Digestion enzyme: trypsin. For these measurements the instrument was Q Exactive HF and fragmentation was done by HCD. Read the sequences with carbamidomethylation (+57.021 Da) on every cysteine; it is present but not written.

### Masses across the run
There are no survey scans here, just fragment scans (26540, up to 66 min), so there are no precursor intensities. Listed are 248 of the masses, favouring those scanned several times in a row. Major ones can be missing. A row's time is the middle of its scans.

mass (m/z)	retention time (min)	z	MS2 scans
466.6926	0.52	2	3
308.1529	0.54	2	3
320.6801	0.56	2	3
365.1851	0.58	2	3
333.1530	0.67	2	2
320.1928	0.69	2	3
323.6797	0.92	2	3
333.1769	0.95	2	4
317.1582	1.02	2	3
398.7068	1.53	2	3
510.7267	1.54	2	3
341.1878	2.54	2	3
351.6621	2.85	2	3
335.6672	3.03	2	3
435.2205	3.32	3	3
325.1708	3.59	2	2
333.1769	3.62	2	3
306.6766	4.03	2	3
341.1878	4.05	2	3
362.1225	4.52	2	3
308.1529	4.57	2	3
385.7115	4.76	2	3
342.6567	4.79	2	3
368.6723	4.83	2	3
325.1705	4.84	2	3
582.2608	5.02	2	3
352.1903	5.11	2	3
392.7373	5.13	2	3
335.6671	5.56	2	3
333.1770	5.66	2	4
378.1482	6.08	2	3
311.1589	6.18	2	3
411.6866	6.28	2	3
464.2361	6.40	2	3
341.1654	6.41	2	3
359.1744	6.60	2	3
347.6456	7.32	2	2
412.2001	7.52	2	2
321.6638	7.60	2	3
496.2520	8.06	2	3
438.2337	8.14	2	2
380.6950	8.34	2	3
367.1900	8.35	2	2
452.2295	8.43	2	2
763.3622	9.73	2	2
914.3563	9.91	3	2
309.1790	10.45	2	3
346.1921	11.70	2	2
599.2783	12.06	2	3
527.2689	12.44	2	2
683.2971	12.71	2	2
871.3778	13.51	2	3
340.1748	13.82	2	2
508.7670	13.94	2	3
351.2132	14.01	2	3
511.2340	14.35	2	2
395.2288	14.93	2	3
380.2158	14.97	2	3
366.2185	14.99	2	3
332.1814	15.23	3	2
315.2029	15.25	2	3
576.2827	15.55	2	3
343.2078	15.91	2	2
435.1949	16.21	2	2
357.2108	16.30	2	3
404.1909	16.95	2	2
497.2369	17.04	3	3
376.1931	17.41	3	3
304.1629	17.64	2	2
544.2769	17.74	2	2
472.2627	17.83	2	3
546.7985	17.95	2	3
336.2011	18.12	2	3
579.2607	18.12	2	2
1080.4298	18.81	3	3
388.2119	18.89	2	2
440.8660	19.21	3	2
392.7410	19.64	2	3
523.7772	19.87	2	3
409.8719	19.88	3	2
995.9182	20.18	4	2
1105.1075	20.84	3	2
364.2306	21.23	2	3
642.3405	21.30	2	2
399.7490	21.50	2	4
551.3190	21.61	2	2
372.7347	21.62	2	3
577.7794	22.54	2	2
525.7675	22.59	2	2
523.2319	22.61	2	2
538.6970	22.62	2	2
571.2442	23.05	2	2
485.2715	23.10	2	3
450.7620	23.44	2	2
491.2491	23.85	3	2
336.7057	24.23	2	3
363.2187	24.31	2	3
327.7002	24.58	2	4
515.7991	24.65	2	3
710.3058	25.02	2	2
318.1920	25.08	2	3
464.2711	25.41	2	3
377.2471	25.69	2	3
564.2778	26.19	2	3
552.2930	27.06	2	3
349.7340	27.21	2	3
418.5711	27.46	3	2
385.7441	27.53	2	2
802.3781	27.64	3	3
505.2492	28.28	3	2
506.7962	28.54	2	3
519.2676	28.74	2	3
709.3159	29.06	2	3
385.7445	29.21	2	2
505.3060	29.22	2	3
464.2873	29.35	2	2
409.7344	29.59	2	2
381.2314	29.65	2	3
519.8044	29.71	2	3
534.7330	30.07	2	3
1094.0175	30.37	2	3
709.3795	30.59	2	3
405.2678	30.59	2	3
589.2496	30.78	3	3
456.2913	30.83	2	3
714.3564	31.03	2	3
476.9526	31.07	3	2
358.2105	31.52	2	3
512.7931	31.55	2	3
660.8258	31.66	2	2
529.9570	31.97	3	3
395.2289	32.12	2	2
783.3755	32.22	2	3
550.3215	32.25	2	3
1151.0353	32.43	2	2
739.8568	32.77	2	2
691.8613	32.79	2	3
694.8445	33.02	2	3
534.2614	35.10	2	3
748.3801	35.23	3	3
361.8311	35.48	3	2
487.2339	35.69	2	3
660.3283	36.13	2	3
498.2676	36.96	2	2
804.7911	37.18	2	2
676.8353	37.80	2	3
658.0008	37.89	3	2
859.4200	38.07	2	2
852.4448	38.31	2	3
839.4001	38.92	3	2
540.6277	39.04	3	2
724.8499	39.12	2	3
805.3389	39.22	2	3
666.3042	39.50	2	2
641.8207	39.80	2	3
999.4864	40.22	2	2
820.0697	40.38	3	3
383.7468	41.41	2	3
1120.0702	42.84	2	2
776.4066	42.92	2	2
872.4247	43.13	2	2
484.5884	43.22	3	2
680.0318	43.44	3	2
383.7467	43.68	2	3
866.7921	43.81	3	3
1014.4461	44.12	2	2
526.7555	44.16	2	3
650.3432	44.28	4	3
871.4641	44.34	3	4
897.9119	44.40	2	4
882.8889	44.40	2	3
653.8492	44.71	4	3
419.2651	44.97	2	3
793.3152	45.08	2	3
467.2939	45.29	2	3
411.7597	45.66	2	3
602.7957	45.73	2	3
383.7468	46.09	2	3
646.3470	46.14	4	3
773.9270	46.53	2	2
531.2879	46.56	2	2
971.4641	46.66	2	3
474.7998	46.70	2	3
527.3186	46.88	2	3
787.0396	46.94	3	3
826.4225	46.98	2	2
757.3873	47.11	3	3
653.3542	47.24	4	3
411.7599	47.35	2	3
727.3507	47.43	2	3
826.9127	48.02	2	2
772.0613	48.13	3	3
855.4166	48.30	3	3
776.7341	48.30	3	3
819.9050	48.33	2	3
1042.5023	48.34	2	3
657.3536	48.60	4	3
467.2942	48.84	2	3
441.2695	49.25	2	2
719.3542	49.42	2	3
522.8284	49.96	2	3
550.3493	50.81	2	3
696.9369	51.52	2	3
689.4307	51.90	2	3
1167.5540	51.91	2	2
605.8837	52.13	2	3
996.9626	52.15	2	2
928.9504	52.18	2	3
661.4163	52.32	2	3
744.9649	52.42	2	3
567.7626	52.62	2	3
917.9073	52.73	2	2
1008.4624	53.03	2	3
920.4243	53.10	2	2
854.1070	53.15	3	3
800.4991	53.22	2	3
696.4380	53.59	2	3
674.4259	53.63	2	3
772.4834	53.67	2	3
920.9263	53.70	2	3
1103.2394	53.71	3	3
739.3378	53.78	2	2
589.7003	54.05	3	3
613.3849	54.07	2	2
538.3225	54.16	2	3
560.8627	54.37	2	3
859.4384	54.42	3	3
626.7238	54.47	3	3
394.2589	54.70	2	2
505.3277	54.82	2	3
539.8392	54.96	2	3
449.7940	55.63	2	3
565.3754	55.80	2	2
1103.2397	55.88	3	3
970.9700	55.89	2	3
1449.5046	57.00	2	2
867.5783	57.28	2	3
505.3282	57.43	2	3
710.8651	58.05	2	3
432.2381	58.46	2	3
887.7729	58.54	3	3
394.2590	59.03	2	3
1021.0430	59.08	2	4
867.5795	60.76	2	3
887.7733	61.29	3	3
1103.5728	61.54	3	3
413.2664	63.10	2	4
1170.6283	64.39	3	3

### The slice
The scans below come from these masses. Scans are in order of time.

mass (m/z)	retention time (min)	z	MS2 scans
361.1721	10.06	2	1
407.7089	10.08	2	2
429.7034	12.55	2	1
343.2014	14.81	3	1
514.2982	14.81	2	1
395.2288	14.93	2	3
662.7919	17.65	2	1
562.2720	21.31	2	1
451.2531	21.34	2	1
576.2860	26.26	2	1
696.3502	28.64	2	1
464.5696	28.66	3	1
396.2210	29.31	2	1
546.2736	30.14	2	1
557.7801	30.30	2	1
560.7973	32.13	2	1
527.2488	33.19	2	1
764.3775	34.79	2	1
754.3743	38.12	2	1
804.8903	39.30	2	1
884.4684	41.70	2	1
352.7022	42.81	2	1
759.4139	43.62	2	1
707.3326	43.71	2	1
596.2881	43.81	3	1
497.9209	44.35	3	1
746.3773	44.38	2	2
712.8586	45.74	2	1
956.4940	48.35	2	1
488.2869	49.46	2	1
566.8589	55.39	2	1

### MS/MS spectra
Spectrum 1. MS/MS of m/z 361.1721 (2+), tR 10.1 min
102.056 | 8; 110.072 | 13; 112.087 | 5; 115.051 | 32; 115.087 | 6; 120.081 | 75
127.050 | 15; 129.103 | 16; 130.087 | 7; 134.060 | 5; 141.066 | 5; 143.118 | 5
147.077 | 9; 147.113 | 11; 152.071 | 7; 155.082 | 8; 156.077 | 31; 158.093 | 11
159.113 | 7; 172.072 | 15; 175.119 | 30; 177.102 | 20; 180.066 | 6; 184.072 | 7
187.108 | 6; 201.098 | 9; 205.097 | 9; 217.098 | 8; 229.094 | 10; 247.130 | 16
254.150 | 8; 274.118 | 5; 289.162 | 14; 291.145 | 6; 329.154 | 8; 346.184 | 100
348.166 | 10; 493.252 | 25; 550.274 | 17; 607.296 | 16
Proposed peptide: GGGGFGGGR (secure)
Peak assignments: 112.09 imm(R-NH3); 115.05 b2; 120.08 imm(F); 158.09 y1-NH3; 172.07 b3; 175.12 y1; 177.10 int GF-CO; 201.10 a4; 205.10 int GF; 229.09 b4; 247.13 y5++; 289.16 y3; 329.15 y4-NH3; 346.18 y4; 493.25 y5; 550.27 y6; 607.30 y7

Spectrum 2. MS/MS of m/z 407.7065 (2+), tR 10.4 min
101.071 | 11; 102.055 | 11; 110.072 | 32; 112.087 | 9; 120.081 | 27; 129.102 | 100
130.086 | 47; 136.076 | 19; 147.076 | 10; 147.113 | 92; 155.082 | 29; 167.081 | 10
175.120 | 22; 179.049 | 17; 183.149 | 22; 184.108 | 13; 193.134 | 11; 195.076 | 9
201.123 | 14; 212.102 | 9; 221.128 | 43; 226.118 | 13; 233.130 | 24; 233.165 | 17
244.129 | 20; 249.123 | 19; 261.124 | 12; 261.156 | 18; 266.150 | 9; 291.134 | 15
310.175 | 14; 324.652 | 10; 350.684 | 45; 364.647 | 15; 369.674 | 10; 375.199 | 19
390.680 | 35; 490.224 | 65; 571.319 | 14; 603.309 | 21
Proposed peptide: NPLDNNK (secure)
Peak assignments: 129.10 y1-H2O; 130.09 y1-NH3; 147.11 y1; 184.11 a2; 195.08 b2-NH3; 212.10 b2; 244.13 y2-NH3; 261.16 y2; 350.68 y6++; 375.20 y3; 490.22 y4; 603.31 y5

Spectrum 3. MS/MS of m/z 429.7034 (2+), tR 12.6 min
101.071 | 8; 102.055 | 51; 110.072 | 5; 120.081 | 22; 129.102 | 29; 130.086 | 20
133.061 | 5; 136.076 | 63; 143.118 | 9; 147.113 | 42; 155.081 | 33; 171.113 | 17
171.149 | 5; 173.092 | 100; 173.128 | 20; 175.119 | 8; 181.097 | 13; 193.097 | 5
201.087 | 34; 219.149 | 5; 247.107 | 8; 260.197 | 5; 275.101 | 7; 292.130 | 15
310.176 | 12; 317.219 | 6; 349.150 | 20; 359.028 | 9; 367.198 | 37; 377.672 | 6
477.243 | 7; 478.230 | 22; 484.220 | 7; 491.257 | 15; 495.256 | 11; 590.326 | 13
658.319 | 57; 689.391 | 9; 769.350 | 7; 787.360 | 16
Proposed peptide: AEYQGYK (secure)
Peak assignments: 101.07 imm(Q); 102.06 imm(E); 129.10 y1-H2O; 130.09 y1-NH3; 136.08 imm(Y); 147.11 y1; 173.09 a2; 201.09 b2; 292.13 int YQ; 310.18 y2; 349.15 int YQG; 367.20 y3; 477.24 y4-H2O; 478.23 y4-NH3; 495.26 y4; 658.32 y5; 769.35 y6-H2O; 787.36 y6

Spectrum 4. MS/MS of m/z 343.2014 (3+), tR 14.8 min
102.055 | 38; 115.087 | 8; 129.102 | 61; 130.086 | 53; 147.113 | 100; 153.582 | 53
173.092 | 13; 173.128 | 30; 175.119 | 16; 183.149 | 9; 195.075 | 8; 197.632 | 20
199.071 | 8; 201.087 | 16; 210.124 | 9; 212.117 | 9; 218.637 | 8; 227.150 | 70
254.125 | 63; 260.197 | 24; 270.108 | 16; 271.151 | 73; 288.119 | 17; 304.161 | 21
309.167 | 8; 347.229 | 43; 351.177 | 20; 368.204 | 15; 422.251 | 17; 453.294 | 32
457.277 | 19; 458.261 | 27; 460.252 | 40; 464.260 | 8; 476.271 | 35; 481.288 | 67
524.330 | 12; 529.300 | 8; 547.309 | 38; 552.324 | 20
Proposed peptide: NRPLAESIK (secure)
Peak assignments: 102.06 imm(E); 129.10 y1-H2O; 130.09 y1-NH3; 147.11 y1; 173.09 int AE-CO; 201.09 int AE; 254.13 b2-NH3; 260.20 y2; 270.11 int AES-H2O; 271.15 b2; 288.12 int AES; 347.23 y3; 351.18 b3-NH3; 368.20 b3; 453.29 a4; 457.28 y8++; 458.26 y4-H2O; 464.26 b4-NH3; 476.27 y4; 481.29 b4; 524.33 a5; 529.30 y5-H2O; 547.31 y5; 552.32 b5

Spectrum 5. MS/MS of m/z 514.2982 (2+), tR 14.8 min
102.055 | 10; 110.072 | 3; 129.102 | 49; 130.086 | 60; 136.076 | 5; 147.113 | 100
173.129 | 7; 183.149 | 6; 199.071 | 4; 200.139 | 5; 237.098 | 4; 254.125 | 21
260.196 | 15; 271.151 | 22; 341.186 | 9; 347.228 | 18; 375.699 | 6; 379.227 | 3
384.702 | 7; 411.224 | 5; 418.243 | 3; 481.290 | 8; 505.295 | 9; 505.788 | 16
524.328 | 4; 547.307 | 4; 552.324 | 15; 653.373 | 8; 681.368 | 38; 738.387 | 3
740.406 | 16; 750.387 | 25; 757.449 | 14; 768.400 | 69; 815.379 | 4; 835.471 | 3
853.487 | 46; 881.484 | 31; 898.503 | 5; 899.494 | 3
Same neutral mass as scan 4, at another charge and at about the same time. Recurring here: that scan's b2, b4, b5, y1, y2, y3 and y5.
Proposed peptide: NRPLAESIK (secure)
Peak assignments: 102.06 imm(E); 129.10 y1-H2O; 130.09 y1-NH3; 147.11 y1; 254.13 b2-NH3; 260.20 y2; 271.15 b2; 341.19 b6++; 347.23 y3; 375.70 b7-H2O++; 379.23 y7++; 384.70 b7++; 411.22 int PLAE; 481.29 b4; 505.30 p-H2O++; 505.79 p-NH3++; 524.33 a5; 547.31 y5; 552.32 b5; 653.37 a6; 681.37 b6; 740.41 a7; 750.39 b7-H2O; 757.45 y7; 768.40 b7; 853.49 a8; 881.48 b8

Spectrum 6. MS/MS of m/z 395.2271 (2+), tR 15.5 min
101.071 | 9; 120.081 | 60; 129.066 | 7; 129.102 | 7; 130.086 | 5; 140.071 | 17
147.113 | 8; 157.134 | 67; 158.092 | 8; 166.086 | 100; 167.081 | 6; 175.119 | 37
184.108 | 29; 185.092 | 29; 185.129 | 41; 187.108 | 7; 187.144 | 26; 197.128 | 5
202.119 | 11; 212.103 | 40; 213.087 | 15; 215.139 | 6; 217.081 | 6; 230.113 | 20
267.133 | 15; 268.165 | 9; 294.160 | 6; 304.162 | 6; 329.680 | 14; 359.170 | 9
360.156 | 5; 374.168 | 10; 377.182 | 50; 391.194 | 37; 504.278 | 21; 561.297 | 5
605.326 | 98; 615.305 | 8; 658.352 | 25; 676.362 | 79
Proposed peptide: LATLESR (secure)
Peak assignments: 157.13 a2; 158.09 y1-NH3; 175.12 y1; 185.13 b2; 187.14 int TL-CO; 197.13 int TL-H2O; 215.14 int TL; 217.08 int ES; 268.17 b3-H2O; 294.16 y5-H2O++; 329.68 y6-H2O++; 374.17 y3-NH3; 391.19 y3; 504.28 y4; 605.33 y5; 658.35 y6-H2O; 676.36 y6

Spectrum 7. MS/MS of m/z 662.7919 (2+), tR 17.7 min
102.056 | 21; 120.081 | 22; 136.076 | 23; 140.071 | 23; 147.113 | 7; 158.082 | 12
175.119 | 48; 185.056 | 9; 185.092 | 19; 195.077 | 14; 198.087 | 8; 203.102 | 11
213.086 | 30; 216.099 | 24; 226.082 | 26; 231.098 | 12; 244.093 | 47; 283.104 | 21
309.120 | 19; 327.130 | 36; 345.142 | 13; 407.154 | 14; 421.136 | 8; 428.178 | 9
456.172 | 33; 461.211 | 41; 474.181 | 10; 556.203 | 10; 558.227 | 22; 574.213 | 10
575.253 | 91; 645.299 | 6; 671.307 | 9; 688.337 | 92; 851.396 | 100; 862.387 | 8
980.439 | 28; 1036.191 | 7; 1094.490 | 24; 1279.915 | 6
Proposed peptide: ETNEYLNGNDR (secure)
Peak assignments: 102.06 a1; 136.08 imm(Y); 175.12 y1; 198.09 int TN-H2O; 203.10 a2; 213.09 b2-H2O; 216.10 int TN; 226.08 int NE-H2O; 231.10 b2; 244.09 int NE; 327.13 b3-H2O; 345.14 b3; 407.15 int NEY; 456.17 b4-H2O; 461.21 y4; 474.18 b4; 558.23 y5-NH3; 575.25 y5; 671.31 y6-NH3; 688.34 y6; 851.40 y7; 980.44 y8; 1094.49 y9

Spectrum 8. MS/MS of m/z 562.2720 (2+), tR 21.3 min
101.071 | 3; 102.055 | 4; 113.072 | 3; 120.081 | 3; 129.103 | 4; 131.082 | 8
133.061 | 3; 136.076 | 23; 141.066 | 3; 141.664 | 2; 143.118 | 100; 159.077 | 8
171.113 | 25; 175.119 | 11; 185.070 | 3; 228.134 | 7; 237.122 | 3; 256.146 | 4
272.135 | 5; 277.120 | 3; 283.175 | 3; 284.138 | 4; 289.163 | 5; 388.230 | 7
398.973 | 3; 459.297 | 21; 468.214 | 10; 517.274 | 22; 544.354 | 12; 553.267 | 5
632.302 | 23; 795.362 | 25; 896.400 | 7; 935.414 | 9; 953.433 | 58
Proposed peptide: GIGTYDEVNR (secure)
Peak assignments: 102.06 imm(E); 131.08 int GT-CO; 136.08 imm(Y); 141.07 int GT-H2O; 143.12 a2; 159.08 int GT; 171.11 b2; 175.12 y1; 228.13 b3; 272.14 y2-NH3; 289.16 y2; 388.23 y3; 468.21 y8-H2O++; 517.27 y4; 553.27 p-H2O++; 632.30 y5; 795.36 y6; 896.40 y7; 935.41 y8-H2O; 953.43 y8

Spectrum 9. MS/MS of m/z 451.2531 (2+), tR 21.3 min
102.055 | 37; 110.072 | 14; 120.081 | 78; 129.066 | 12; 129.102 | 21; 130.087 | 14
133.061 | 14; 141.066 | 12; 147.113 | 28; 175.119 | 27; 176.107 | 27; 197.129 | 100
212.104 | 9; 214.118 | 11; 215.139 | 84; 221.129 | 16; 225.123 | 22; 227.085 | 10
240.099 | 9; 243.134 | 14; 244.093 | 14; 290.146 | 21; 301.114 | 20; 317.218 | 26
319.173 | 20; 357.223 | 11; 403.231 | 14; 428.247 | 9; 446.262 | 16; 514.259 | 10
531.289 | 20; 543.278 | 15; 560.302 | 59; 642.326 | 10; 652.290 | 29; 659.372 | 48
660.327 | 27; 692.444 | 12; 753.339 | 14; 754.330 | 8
Proposed peptide: ELVNEGLK (secure)
Peak assignments: 102.06 a1; 129.10 y1-H2O; 130.09 y1-NH3; 147.11 y1; 215.14 a2; 225.12 b2-H2O; 243.13 b2; 301.11 int NEG; 317.22 y3; 428.25 y4-H2O; 446.26 y4; 543.28 y5-NH3; 560.30 y5; 659.37 y6

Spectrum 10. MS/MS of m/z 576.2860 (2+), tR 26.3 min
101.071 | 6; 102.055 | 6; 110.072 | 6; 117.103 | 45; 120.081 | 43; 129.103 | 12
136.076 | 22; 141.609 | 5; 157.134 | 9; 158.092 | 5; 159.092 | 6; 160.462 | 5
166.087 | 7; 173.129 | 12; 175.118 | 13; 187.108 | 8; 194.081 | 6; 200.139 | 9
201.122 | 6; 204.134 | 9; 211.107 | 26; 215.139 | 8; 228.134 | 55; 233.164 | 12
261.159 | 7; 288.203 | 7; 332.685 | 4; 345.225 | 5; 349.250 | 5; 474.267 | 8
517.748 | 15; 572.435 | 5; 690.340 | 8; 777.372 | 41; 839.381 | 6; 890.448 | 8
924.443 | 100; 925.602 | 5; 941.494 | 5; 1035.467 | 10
Proposed peptide: VQFSSEEGLR (secure)
Peak assignments: 101.07 imm(Q); 102.06 imm(E); 120.08 imm(F); 158.09 y1-NH3; 175.12 y1; 200.14 a2; 211.11 b2-NH3; 228.13 b2; 288.20 y2; 345.23 y3; 474.27 y4; 517.75 y9-H2O++; 690.34 y6; 777.37 y7; 924.44 y8; 1035.47 y9-NH3

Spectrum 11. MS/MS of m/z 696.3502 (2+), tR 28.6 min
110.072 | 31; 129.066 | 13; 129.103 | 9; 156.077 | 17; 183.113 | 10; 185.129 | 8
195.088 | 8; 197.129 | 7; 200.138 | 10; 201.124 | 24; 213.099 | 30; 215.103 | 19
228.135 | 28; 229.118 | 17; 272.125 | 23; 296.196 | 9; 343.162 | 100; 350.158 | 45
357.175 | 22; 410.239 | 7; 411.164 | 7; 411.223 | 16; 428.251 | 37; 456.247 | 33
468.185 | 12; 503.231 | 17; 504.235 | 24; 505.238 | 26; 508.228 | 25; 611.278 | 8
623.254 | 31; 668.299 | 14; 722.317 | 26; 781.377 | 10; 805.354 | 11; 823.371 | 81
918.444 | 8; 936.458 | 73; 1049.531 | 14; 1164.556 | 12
Proposed peptide: AGVDIITVDSAHGH (secure)
Peak assignments: 110.07 imm(H); 129.07 b2; 156.08 y1; 183.11 int TV-H2O; 195.09 y2-H2O; 200.14 a3; 201.12 int TV; 213.10 y2; 215.10 int VD; 228.14 b3; 229.12 int DI; 272.13 int GVD; 343.16 b4; 350.16 y3; 411.16 int DSAH; 428.25 a5; 456.25 b5; 508.23 y5; 623.25 y6; 722.32 y7; 805.35 y8-H2O; 823.37 y8; 918.44 y9-H2O; 936.46 y9; 1049.53 y10; 1164.56 y11

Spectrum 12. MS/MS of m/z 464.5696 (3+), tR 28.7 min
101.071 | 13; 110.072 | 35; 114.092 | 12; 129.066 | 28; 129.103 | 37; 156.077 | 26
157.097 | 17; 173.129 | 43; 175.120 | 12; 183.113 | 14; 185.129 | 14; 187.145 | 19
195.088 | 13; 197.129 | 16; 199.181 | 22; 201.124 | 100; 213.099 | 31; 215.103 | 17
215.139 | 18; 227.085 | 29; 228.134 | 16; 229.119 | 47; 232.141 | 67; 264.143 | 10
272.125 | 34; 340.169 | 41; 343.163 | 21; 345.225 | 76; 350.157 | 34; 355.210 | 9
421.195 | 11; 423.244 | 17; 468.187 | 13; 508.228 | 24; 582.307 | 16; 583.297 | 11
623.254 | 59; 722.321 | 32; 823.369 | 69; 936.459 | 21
The same neutral mass as scan 11, at another charge and at about the same time. The peaks in common include that scan's y1, y2, y3, y5, y6, y7, y8 and y9.
Proposed peptide: AGVDIITVDSAHGH (secure)
Peak assignments: 101.07 a2; 110.07 imm(H); 129.07 b2; 156.08 y1; 195.09 y2-H2O; 213.10 y2; 228.13 b3; 272.13 int GVD; 343.16 b4; 350.16 y3; 421.20 y4; 508.23 y5; 623.25 y6; 722.32 y7; 823.37 y8; 936.46 y9

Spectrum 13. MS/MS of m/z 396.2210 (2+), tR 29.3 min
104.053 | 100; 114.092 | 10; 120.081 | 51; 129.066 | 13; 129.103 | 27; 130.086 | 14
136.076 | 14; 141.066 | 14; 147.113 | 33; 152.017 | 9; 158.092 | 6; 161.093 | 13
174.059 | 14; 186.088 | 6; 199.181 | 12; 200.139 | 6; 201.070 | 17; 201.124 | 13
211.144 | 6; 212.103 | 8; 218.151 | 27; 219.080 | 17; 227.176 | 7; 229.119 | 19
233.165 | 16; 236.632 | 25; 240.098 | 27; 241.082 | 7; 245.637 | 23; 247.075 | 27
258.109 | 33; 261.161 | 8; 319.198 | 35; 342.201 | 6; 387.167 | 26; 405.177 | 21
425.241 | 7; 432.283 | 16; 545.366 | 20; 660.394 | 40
Proposed peptide: MDLLTAK (secure)
Peak assignments: 104.05 imm(M); 129.10 y1-H2O; 130.09 y1-NH3; 147.11 y1; 199.18 int LL-CO; 200.14 y2-H2O; 201.12 y2-NH3; 218.15 y2; 219.08 a2; 227.18 int LL; 229.12 int DL; 247.08 b2; 319.20 y3; 342.20 int DLL; 432.28 y4; 545.37 y5; 660.39 y6

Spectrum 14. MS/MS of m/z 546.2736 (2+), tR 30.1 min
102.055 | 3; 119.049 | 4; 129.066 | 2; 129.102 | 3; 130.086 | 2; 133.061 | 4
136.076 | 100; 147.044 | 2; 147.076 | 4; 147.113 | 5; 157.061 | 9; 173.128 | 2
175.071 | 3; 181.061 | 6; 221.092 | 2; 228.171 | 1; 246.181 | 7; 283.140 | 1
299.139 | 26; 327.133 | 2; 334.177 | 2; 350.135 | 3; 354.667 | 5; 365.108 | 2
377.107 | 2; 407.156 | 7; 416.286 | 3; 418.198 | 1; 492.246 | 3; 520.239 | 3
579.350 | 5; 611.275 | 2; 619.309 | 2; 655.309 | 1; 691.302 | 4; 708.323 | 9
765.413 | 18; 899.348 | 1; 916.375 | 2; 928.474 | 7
Proposed peptide: YYGEYGIVK (secure)
Peak assignments: 102.06 imm(E); 129.10 y1-H2O; 130.09 y1-NH3; 136.08 imm(Y); 147.11 y1; 221.09 int YG; 228.17 y2-H2O; 246.18 y2; 299.14 a2; 327.13 b2; 334.18 int YGI; 350.14 int YGE; 407.16 int GEYG; 416.29 y4; 579.35 y5; 765.41 y7; 928.47 y8

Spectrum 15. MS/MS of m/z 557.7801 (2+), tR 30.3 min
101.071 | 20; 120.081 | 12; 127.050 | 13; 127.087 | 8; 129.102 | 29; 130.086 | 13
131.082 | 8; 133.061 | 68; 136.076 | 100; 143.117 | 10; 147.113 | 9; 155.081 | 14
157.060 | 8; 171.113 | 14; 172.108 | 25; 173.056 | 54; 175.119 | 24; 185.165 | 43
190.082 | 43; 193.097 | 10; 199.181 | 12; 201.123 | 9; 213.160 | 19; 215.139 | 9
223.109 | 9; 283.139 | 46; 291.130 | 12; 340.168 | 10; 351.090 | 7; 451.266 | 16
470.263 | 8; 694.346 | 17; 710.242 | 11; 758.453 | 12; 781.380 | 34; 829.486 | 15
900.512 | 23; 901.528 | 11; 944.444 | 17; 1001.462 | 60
Proposed peptide: IGYSQDYLR (secure)
Peak assignments: 101.07 imm(Q); 136.08 imm(Y); 143.12 a2; 171.11 b2; 175.12 y1; 451.27 y3; 694.35 y5; 781.38 y6; 944.44 y7; 1001.46 y8

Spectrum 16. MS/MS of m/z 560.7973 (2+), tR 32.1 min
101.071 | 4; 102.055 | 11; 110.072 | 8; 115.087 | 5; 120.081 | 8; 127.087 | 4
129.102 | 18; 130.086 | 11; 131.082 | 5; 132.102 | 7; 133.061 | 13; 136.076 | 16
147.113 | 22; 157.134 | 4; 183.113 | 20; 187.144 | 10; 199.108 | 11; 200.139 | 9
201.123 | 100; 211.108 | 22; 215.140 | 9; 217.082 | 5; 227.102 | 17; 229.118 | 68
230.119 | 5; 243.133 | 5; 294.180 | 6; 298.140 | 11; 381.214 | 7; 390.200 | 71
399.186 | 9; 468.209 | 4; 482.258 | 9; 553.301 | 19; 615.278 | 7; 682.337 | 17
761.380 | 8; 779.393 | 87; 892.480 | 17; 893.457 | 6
Proposed peptide: EVLPEATSFK (secure)
Peak assignments: 102.06 a1; 120.08 imm(F); 129.10 y1-H2O; 130.09 y1-NH3; 147.11 y1; 199.11 int PE-CO; 201.12 a2; 211.11 b2-H2O; 227.10 int PE; 229.12 b2; 294.18 y2; 298.14 int PEA; 381.21 y3; 390.20 y7++; 399.19 int PEAT; 482.26 y4; 553.30 y5; 682.34 y6; 761.38 y7-H2O; 779.39 y7; 892.48 y8

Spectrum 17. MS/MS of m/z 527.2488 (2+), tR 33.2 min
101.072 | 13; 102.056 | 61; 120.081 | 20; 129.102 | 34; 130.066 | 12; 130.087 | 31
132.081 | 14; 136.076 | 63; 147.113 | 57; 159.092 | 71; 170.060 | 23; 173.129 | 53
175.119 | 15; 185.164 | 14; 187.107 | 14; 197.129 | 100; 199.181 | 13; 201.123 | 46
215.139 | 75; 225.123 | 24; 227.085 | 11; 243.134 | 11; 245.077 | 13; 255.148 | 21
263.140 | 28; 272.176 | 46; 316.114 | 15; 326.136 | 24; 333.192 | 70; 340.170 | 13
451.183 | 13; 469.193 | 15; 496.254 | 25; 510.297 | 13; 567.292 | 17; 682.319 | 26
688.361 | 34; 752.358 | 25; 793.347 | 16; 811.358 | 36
Proposed peptide: ELEDAYWK (secure)
Peak assignments: 102.06 a1; 129.10 y1-H2O; 130.09 y1-NH3; 136.08 imm(Y); 147.11 y1; 159.09 imm(W); 215.14 a2; 225.12 b2-H2O; 243.13 b2; 245.08 int ED; 316.11 int EDA; 333.19 y2; 469.19 b4-H2O; 496.25 y3; 567.29 y4; 682.32 y5; 793.35 y6-H2O; 811.36 y6

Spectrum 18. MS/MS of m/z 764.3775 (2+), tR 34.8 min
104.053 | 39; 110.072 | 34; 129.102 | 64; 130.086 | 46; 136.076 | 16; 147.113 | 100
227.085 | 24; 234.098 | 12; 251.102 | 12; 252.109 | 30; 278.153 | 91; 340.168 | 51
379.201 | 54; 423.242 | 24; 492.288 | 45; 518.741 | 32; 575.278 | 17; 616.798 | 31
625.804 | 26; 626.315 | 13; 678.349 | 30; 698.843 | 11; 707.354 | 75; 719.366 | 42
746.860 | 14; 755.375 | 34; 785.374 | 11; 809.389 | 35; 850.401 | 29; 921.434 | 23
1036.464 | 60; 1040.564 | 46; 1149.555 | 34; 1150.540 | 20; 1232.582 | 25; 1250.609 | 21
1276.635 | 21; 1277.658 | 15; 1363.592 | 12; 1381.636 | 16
Proposed peptide: not identified

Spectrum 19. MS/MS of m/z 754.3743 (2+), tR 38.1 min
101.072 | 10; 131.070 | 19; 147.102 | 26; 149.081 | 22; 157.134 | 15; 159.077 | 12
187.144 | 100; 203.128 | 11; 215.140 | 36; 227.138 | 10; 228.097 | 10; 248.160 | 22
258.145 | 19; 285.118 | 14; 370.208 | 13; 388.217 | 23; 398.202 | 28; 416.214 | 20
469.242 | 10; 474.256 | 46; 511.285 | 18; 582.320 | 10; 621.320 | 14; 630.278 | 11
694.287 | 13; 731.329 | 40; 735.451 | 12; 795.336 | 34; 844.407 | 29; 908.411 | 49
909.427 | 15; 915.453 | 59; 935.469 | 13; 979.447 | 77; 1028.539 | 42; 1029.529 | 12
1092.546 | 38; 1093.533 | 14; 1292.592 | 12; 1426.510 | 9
Proposed peptide: GTSGLLALTNEEM(ox)R (probable)
Peak assignments: 159.08 b2; 228.10 b3-H2O; 258.15 int SGL; 285.12 b4-H2O; 388.22 a5; 398.20 b5-H2O; 416.21 b5; 511.29 b6-H2O; 582.32 b7-H2O; 694.29 y5; 731.33 y6-CH4SO; 795.34 y6; 908.41 y7; 915.45 y8-CH4SO; 979.45 y8; 1028.54 y9-CH4SO; 1092.55 y9

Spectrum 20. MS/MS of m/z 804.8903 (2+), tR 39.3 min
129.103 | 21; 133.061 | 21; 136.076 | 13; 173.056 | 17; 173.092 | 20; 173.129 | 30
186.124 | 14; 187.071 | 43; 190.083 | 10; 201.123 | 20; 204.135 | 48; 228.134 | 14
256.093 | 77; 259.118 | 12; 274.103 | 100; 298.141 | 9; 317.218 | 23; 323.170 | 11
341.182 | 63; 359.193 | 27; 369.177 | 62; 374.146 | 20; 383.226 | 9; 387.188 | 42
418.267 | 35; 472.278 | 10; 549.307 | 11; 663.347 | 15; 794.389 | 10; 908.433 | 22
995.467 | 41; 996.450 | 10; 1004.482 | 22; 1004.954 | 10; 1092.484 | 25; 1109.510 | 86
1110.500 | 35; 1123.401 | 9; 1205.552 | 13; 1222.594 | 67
Proposed peptide: ADSIINSNMNMTLGK (secure)
Peak assignments: 129.10 y1-H2O; 173.13 int SI-CO; 186.12 y2-H2O; 187.07 b2; 201.12 int SI; 204.14 y2; 228.13 int IN; 256.09 b3-H2O; 274.10 b3; 317.22 y3; 359.19 a4; 369.18 b4-H2O; 387.19 b4; 418.27 y4; 549.31 y5; 663.35 y6; 794.39 y7; 908.43 y8; 995.47 y9; 1092.48 y10-NH3; 1109.51 y10; 1222.59 y11

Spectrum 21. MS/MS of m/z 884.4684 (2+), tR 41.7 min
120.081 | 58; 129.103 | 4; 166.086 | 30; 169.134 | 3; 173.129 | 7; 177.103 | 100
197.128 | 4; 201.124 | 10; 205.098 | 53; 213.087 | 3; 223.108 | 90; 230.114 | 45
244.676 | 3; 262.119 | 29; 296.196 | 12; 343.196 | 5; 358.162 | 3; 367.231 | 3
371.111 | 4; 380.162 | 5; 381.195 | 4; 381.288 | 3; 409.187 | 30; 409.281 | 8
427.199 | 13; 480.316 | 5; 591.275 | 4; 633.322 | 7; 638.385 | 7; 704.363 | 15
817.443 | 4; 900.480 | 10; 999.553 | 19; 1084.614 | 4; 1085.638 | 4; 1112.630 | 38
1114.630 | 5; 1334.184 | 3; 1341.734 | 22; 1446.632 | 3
Proposed peptide: unidentified

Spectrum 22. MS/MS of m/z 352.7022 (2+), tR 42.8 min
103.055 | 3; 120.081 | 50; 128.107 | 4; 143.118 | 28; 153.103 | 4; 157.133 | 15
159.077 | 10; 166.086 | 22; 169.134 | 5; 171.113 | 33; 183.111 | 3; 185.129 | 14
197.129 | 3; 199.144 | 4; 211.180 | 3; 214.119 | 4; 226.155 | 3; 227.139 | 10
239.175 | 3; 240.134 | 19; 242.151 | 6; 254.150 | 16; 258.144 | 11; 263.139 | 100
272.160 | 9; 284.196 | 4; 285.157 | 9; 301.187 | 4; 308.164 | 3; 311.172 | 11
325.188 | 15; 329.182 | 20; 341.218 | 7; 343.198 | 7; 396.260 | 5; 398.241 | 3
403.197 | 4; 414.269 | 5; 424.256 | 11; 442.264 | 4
Proposed peptide: VAIGTPF (probable)
Peak assignments: 120.08 imm(F); 143.12 a2; 153.10 b2-H2O; 157.13 int AI-CO; 159.08 int GT; 166.09 y1; 171.11 b2; 185.13 int AI; 242.15 int AIG; 254.15 int IGT-H2O; 263.14 y2; 272.16 int IGT; 284.20 b3; 341.22 b4; 343.20 int AIGT; 403.20 y4-H2O; 414.27 a5; 424.26 b5-H2O; 442.26 b5

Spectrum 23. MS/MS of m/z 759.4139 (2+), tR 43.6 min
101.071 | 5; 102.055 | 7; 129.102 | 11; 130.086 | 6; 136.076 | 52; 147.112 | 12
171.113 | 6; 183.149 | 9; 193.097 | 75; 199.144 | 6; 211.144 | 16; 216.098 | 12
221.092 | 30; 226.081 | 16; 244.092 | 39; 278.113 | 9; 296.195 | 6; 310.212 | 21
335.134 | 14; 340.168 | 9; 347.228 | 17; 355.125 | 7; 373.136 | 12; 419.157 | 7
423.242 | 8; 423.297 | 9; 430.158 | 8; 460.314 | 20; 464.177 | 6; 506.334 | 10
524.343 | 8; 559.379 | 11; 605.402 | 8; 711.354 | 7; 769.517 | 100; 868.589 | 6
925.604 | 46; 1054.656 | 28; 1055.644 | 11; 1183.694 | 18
Proposed peptide: GYNEEGVPIVLTVK (secure)
Peak assignments: 102.06 imm(E); 129.10 y1-H2O; 130.09 y1-NH3; 136.08 imm(Y); 147.11 y1; 183.15 int PI-CO; 193.10 a2; 211.14 int PI; 216.10 int NE-CO; 221.09 b2; 226.08 int NE-H2O; 244.09 int NE; 278.11 int YN; 310.21 int VPI; 335.13 b3; 347.23 y3; 355.13 int NEE-H2O; 373.14 int NEE; 423.30 int PIVL; 430.16 int NEEG; 460.31 y4; 464.18 b4; 524.34 int PIVLT; 559.38 y5; 769.52 y7; 868.59 y8; 925.60 y9; 1054.66 y10; 1183.69 y11

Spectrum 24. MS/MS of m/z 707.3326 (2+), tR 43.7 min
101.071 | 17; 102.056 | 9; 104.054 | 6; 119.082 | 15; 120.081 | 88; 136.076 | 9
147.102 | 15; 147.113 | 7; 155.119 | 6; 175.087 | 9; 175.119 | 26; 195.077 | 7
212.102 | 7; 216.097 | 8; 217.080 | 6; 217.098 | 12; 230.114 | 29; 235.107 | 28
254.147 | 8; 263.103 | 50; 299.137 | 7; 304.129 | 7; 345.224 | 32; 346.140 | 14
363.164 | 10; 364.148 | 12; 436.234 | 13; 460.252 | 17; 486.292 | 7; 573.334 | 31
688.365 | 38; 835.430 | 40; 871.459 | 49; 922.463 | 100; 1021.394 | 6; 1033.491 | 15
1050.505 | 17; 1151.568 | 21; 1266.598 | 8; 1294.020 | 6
Proposed peptide: FDTQSFDLDAVR (secure)
Peak assignments: 101.07 imm(Q); 120.08 imm(F); 175.12 y1; 212.10 int TQ-H2O; 216.10 int QS; 217.08 int DT; 230.11 int TQ; 235.11 a2; 263.10 b2; 345.22 y3; 346.14 b3-H2O; 363.16 int QSF; 364.15 b3; 460.25 y4; 573.33 y5; 688.37 y6; 835.43 y7; 922.46 y8; 1033.49 y9-NH3; 1151.57 y10; 1266.60 y11

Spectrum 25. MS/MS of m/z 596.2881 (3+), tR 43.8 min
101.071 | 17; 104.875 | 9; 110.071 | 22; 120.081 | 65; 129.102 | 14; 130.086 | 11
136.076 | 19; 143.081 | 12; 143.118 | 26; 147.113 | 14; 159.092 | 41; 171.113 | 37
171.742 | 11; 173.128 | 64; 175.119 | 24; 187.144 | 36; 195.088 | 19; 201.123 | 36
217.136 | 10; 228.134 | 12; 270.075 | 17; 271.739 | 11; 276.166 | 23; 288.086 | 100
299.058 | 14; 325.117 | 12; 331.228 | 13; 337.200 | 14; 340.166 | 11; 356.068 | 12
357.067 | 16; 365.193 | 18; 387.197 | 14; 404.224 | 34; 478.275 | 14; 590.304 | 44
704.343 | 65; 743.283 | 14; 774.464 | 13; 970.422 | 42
Proposed peptide: VAGHIDFDDLNWQTR (secure)
Peak assignments: 101.07 imm(Q); 110.07 imm(H); 120.08 imm(F); 143.12 a2; 159.09 imm(W); 171.11 b2; 175.12 y1; 195.09 int GH; 228.13 b3; 276.17 y2; 337.20 a4; 365.19 b4; 387.20 y3-NH3; 404.22 y3; 478.28 b5; 590.30 y4; 704.34 y5; 970.42 b9

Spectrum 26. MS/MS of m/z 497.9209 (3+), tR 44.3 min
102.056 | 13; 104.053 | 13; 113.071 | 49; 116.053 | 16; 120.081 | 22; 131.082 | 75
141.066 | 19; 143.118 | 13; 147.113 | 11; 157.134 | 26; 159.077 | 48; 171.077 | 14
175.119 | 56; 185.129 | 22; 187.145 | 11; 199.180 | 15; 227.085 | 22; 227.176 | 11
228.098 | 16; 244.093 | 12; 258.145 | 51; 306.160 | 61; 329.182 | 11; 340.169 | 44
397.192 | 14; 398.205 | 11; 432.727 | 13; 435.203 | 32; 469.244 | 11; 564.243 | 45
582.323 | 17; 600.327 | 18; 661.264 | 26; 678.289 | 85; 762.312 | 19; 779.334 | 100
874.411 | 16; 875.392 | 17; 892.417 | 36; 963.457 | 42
Relative to scan 19, this peptide measures about 15.99 Da lighter. The peaks in common include that scan's b2. Shifted by that mass: scan 19's y5 to 678.29, y6 to 779.33, y7 to 892.42, y8 to 963.46.
Proposed peptide: GTSGLLALTNEEMR (secure)
Peak assignments: 102.06 imm(E); 104.05 imm(M); 131.08 a2; 141.07 b2-H2O; 157.13 int LA-CO; 159.08 b2; 175.12 y1; 185.13 int LA; 199.18 int LL-CO; 227.18 int LL; 228.10 b3-H2O; 244.09 int NE; 258.15 int SGL; 306.16 y2; 329.18 int LTN; 398.21 b5-H2O; 435.20 y3; 564.24 y4; 582.32 b7-H2O; 600.33 b7; 661.26 y5-NH3; 678.29 y5; 762.31 y6-NH3; 779.33 y6; 874.41 y7-H2O; 875.39 y7-NH3; 892.42 y7; 963.46 y8

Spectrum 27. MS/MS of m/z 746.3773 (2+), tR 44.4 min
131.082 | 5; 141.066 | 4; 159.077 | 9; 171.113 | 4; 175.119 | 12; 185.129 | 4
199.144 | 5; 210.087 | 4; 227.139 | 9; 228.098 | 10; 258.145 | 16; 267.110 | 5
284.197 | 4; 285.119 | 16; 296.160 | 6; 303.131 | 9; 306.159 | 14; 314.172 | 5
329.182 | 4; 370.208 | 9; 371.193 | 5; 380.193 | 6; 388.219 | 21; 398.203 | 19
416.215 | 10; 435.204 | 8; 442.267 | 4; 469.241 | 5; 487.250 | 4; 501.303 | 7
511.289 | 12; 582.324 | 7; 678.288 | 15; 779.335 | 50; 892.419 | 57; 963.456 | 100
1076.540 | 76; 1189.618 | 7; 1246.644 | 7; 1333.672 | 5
The same neutral mass as scan 26, in a different charge state and at about the same time. Shared peaks include scan 26's b2, y1, y2, y3, y5, y6, y7 and y8.
Proposed peptide: GTSGLLALTNEEMR (secure)
Peak assignments: 131.08 a2; 141.07 b2-H2O; 159.08 b2; 171.11 int GL; 175.12 y1; 185.13 int LA; 228.10 b3-H2O; 258.15 int SGL; 284.20 int GLL; 285.12 b4-H2O; 303.13 b4; 306.16 y2; 329.18 int LTN; 388.22 a5; 398.20 b5-H2O; 416.22 b5; 435.20 y3; 511.29 b6-H2O; 582.32 b7-H2O; 678.29 y5; 779.34 y6; 892.42 y7; 963.46 y8; 1076.54 y9; 1189.62 y10; 1246.64 y11; 1333.67 y12

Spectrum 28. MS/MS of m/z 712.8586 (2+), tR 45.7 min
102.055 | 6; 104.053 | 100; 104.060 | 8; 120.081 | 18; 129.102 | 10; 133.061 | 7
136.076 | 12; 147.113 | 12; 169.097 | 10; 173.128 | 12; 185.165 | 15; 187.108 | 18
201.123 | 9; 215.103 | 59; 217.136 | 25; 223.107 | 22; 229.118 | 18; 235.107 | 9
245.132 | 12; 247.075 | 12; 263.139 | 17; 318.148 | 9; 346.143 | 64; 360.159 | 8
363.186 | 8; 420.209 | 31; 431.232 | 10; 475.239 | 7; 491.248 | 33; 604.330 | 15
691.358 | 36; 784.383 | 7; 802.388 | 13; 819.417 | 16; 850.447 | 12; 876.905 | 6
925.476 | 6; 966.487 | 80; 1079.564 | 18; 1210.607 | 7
Proposed peptide: VDMIFQSIAGSEK (secure)
Peak assignments: 102.06 imm(E); 104.05 imm(M); 120.08 imm(F); 129.10 y1-H2O; 147.11 y1; 173.13 int SI-CO; 187.11 a2; 201.12 int SI; 215.10 b2; 217.14 int MI-CO; 245.13 int MI; 247.08 int DM; 318.15 a3; 346.14 b3; 360.16 int DMI; 363.19 y3; 420.21 y4; 475.24 y9-NH3++; 491.25 y5; 604.33 y6; 691.36 y7; 802.39 y8-NH3; 819.42 y8; 966.49 y9; 1079.56 y10; 1210.61 y11

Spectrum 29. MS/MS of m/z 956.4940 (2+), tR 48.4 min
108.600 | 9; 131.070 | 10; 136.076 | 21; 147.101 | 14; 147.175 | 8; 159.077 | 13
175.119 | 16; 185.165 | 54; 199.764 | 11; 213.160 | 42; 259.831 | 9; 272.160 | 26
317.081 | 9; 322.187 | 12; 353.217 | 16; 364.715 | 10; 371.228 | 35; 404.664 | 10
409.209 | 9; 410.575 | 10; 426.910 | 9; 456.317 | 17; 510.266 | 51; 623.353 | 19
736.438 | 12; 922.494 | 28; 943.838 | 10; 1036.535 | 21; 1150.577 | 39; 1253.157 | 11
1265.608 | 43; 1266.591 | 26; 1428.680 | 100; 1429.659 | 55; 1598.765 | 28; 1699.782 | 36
Proposed peptide: IVTGIYDNNGELISTFR (secure)
Peak assignments: 136.08 imm(Y); 159.08 int TG; 175.12 y1; 185.17 a2; 213.16 b2; 272.16 int TGI; 322.19 y2; 353.22 b4-H2O; 371.23 b4; 510.27 y4; 623.35 y5; 736.44 y6; 922.49 y8; 1036.54 y9; 1150.58 y10; 1265.61 y11; 1428.68 y12; 1598.77 y14

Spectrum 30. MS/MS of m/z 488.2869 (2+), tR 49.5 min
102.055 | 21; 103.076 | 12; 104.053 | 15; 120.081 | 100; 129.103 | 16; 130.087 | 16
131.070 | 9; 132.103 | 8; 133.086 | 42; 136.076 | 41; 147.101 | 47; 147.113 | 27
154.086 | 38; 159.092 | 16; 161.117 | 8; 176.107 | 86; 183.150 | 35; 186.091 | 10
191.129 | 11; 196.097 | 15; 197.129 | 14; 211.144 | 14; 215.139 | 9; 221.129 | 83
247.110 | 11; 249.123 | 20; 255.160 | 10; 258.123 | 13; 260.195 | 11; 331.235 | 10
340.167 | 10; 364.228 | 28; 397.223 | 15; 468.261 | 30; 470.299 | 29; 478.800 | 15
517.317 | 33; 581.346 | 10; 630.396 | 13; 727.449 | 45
Proposed peptide: FTPIWALK (secure)
Peak assignments: 120.08 imm(F); 129.10 y1-H2O; 130.09 y1-NH3; 147.11 y1; 159.09 imm(W); 183.15 int PI-CO; 211.14 int PI; 221.13 a2; 249.12 b2; 258.12 int WA; 260.20 y2; 331.24 y3; 364.23 y6++; 397.22 int PIW; 468.26 int PIWA; 517.32 y4; 581.35 int PIWAL; 630.40 y5; 727.45 y6

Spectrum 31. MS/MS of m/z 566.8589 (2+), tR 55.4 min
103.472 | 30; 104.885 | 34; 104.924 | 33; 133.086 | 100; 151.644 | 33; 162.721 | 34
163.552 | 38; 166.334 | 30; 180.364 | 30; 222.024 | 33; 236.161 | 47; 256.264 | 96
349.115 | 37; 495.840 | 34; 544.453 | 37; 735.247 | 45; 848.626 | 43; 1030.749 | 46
Proposed peptide: not identified

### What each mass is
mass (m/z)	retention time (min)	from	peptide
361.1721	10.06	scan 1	GGGGFGGGR
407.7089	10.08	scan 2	NPLDNNK
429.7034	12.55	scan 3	AEYQGYK
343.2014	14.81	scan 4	NRPLAESIK
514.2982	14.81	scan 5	NRPLAESIK
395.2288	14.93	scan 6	LATLESR
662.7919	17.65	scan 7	ETNEYLNGNDR
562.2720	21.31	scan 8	GIGTYDEVNR
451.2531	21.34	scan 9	ELVNEGLK
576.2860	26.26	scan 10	VQFSSEEGLR
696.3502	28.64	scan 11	AGVDIITVDSAHGH
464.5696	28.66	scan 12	AGVDIITVDSAHGH
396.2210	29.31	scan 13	MDLLTAK
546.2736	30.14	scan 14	YYGEYGIVK
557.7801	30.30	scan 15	IGYSQDYLR
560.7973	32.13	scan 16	EVLPEATSFK
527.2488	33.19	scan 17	ELEDAYWK
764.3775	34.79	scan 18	unknown
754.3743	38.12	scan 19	GTSGLLALTNEEM(ox)R
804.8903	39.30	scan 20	ADSIINSNMNMTLGK
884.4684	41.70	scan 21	unknown
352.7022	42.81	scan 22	VAIGTPF
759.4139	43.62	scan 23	GYNEEGVPIVLTVK
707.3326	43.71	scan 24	FDTQSFDLDAVR
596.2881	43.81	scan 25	VAGHIDFDDLNWQTR
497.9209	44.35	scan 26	GTSGLLALTNEEMR
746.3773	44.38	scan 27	GTSGLLALTNEEMR
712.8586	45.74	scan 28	VDMIFQSIAGSEK
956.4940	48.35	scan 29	IVTGIYDNNGELISTFR
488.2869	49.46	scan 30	FTPIWALK
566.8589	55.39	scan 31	unknown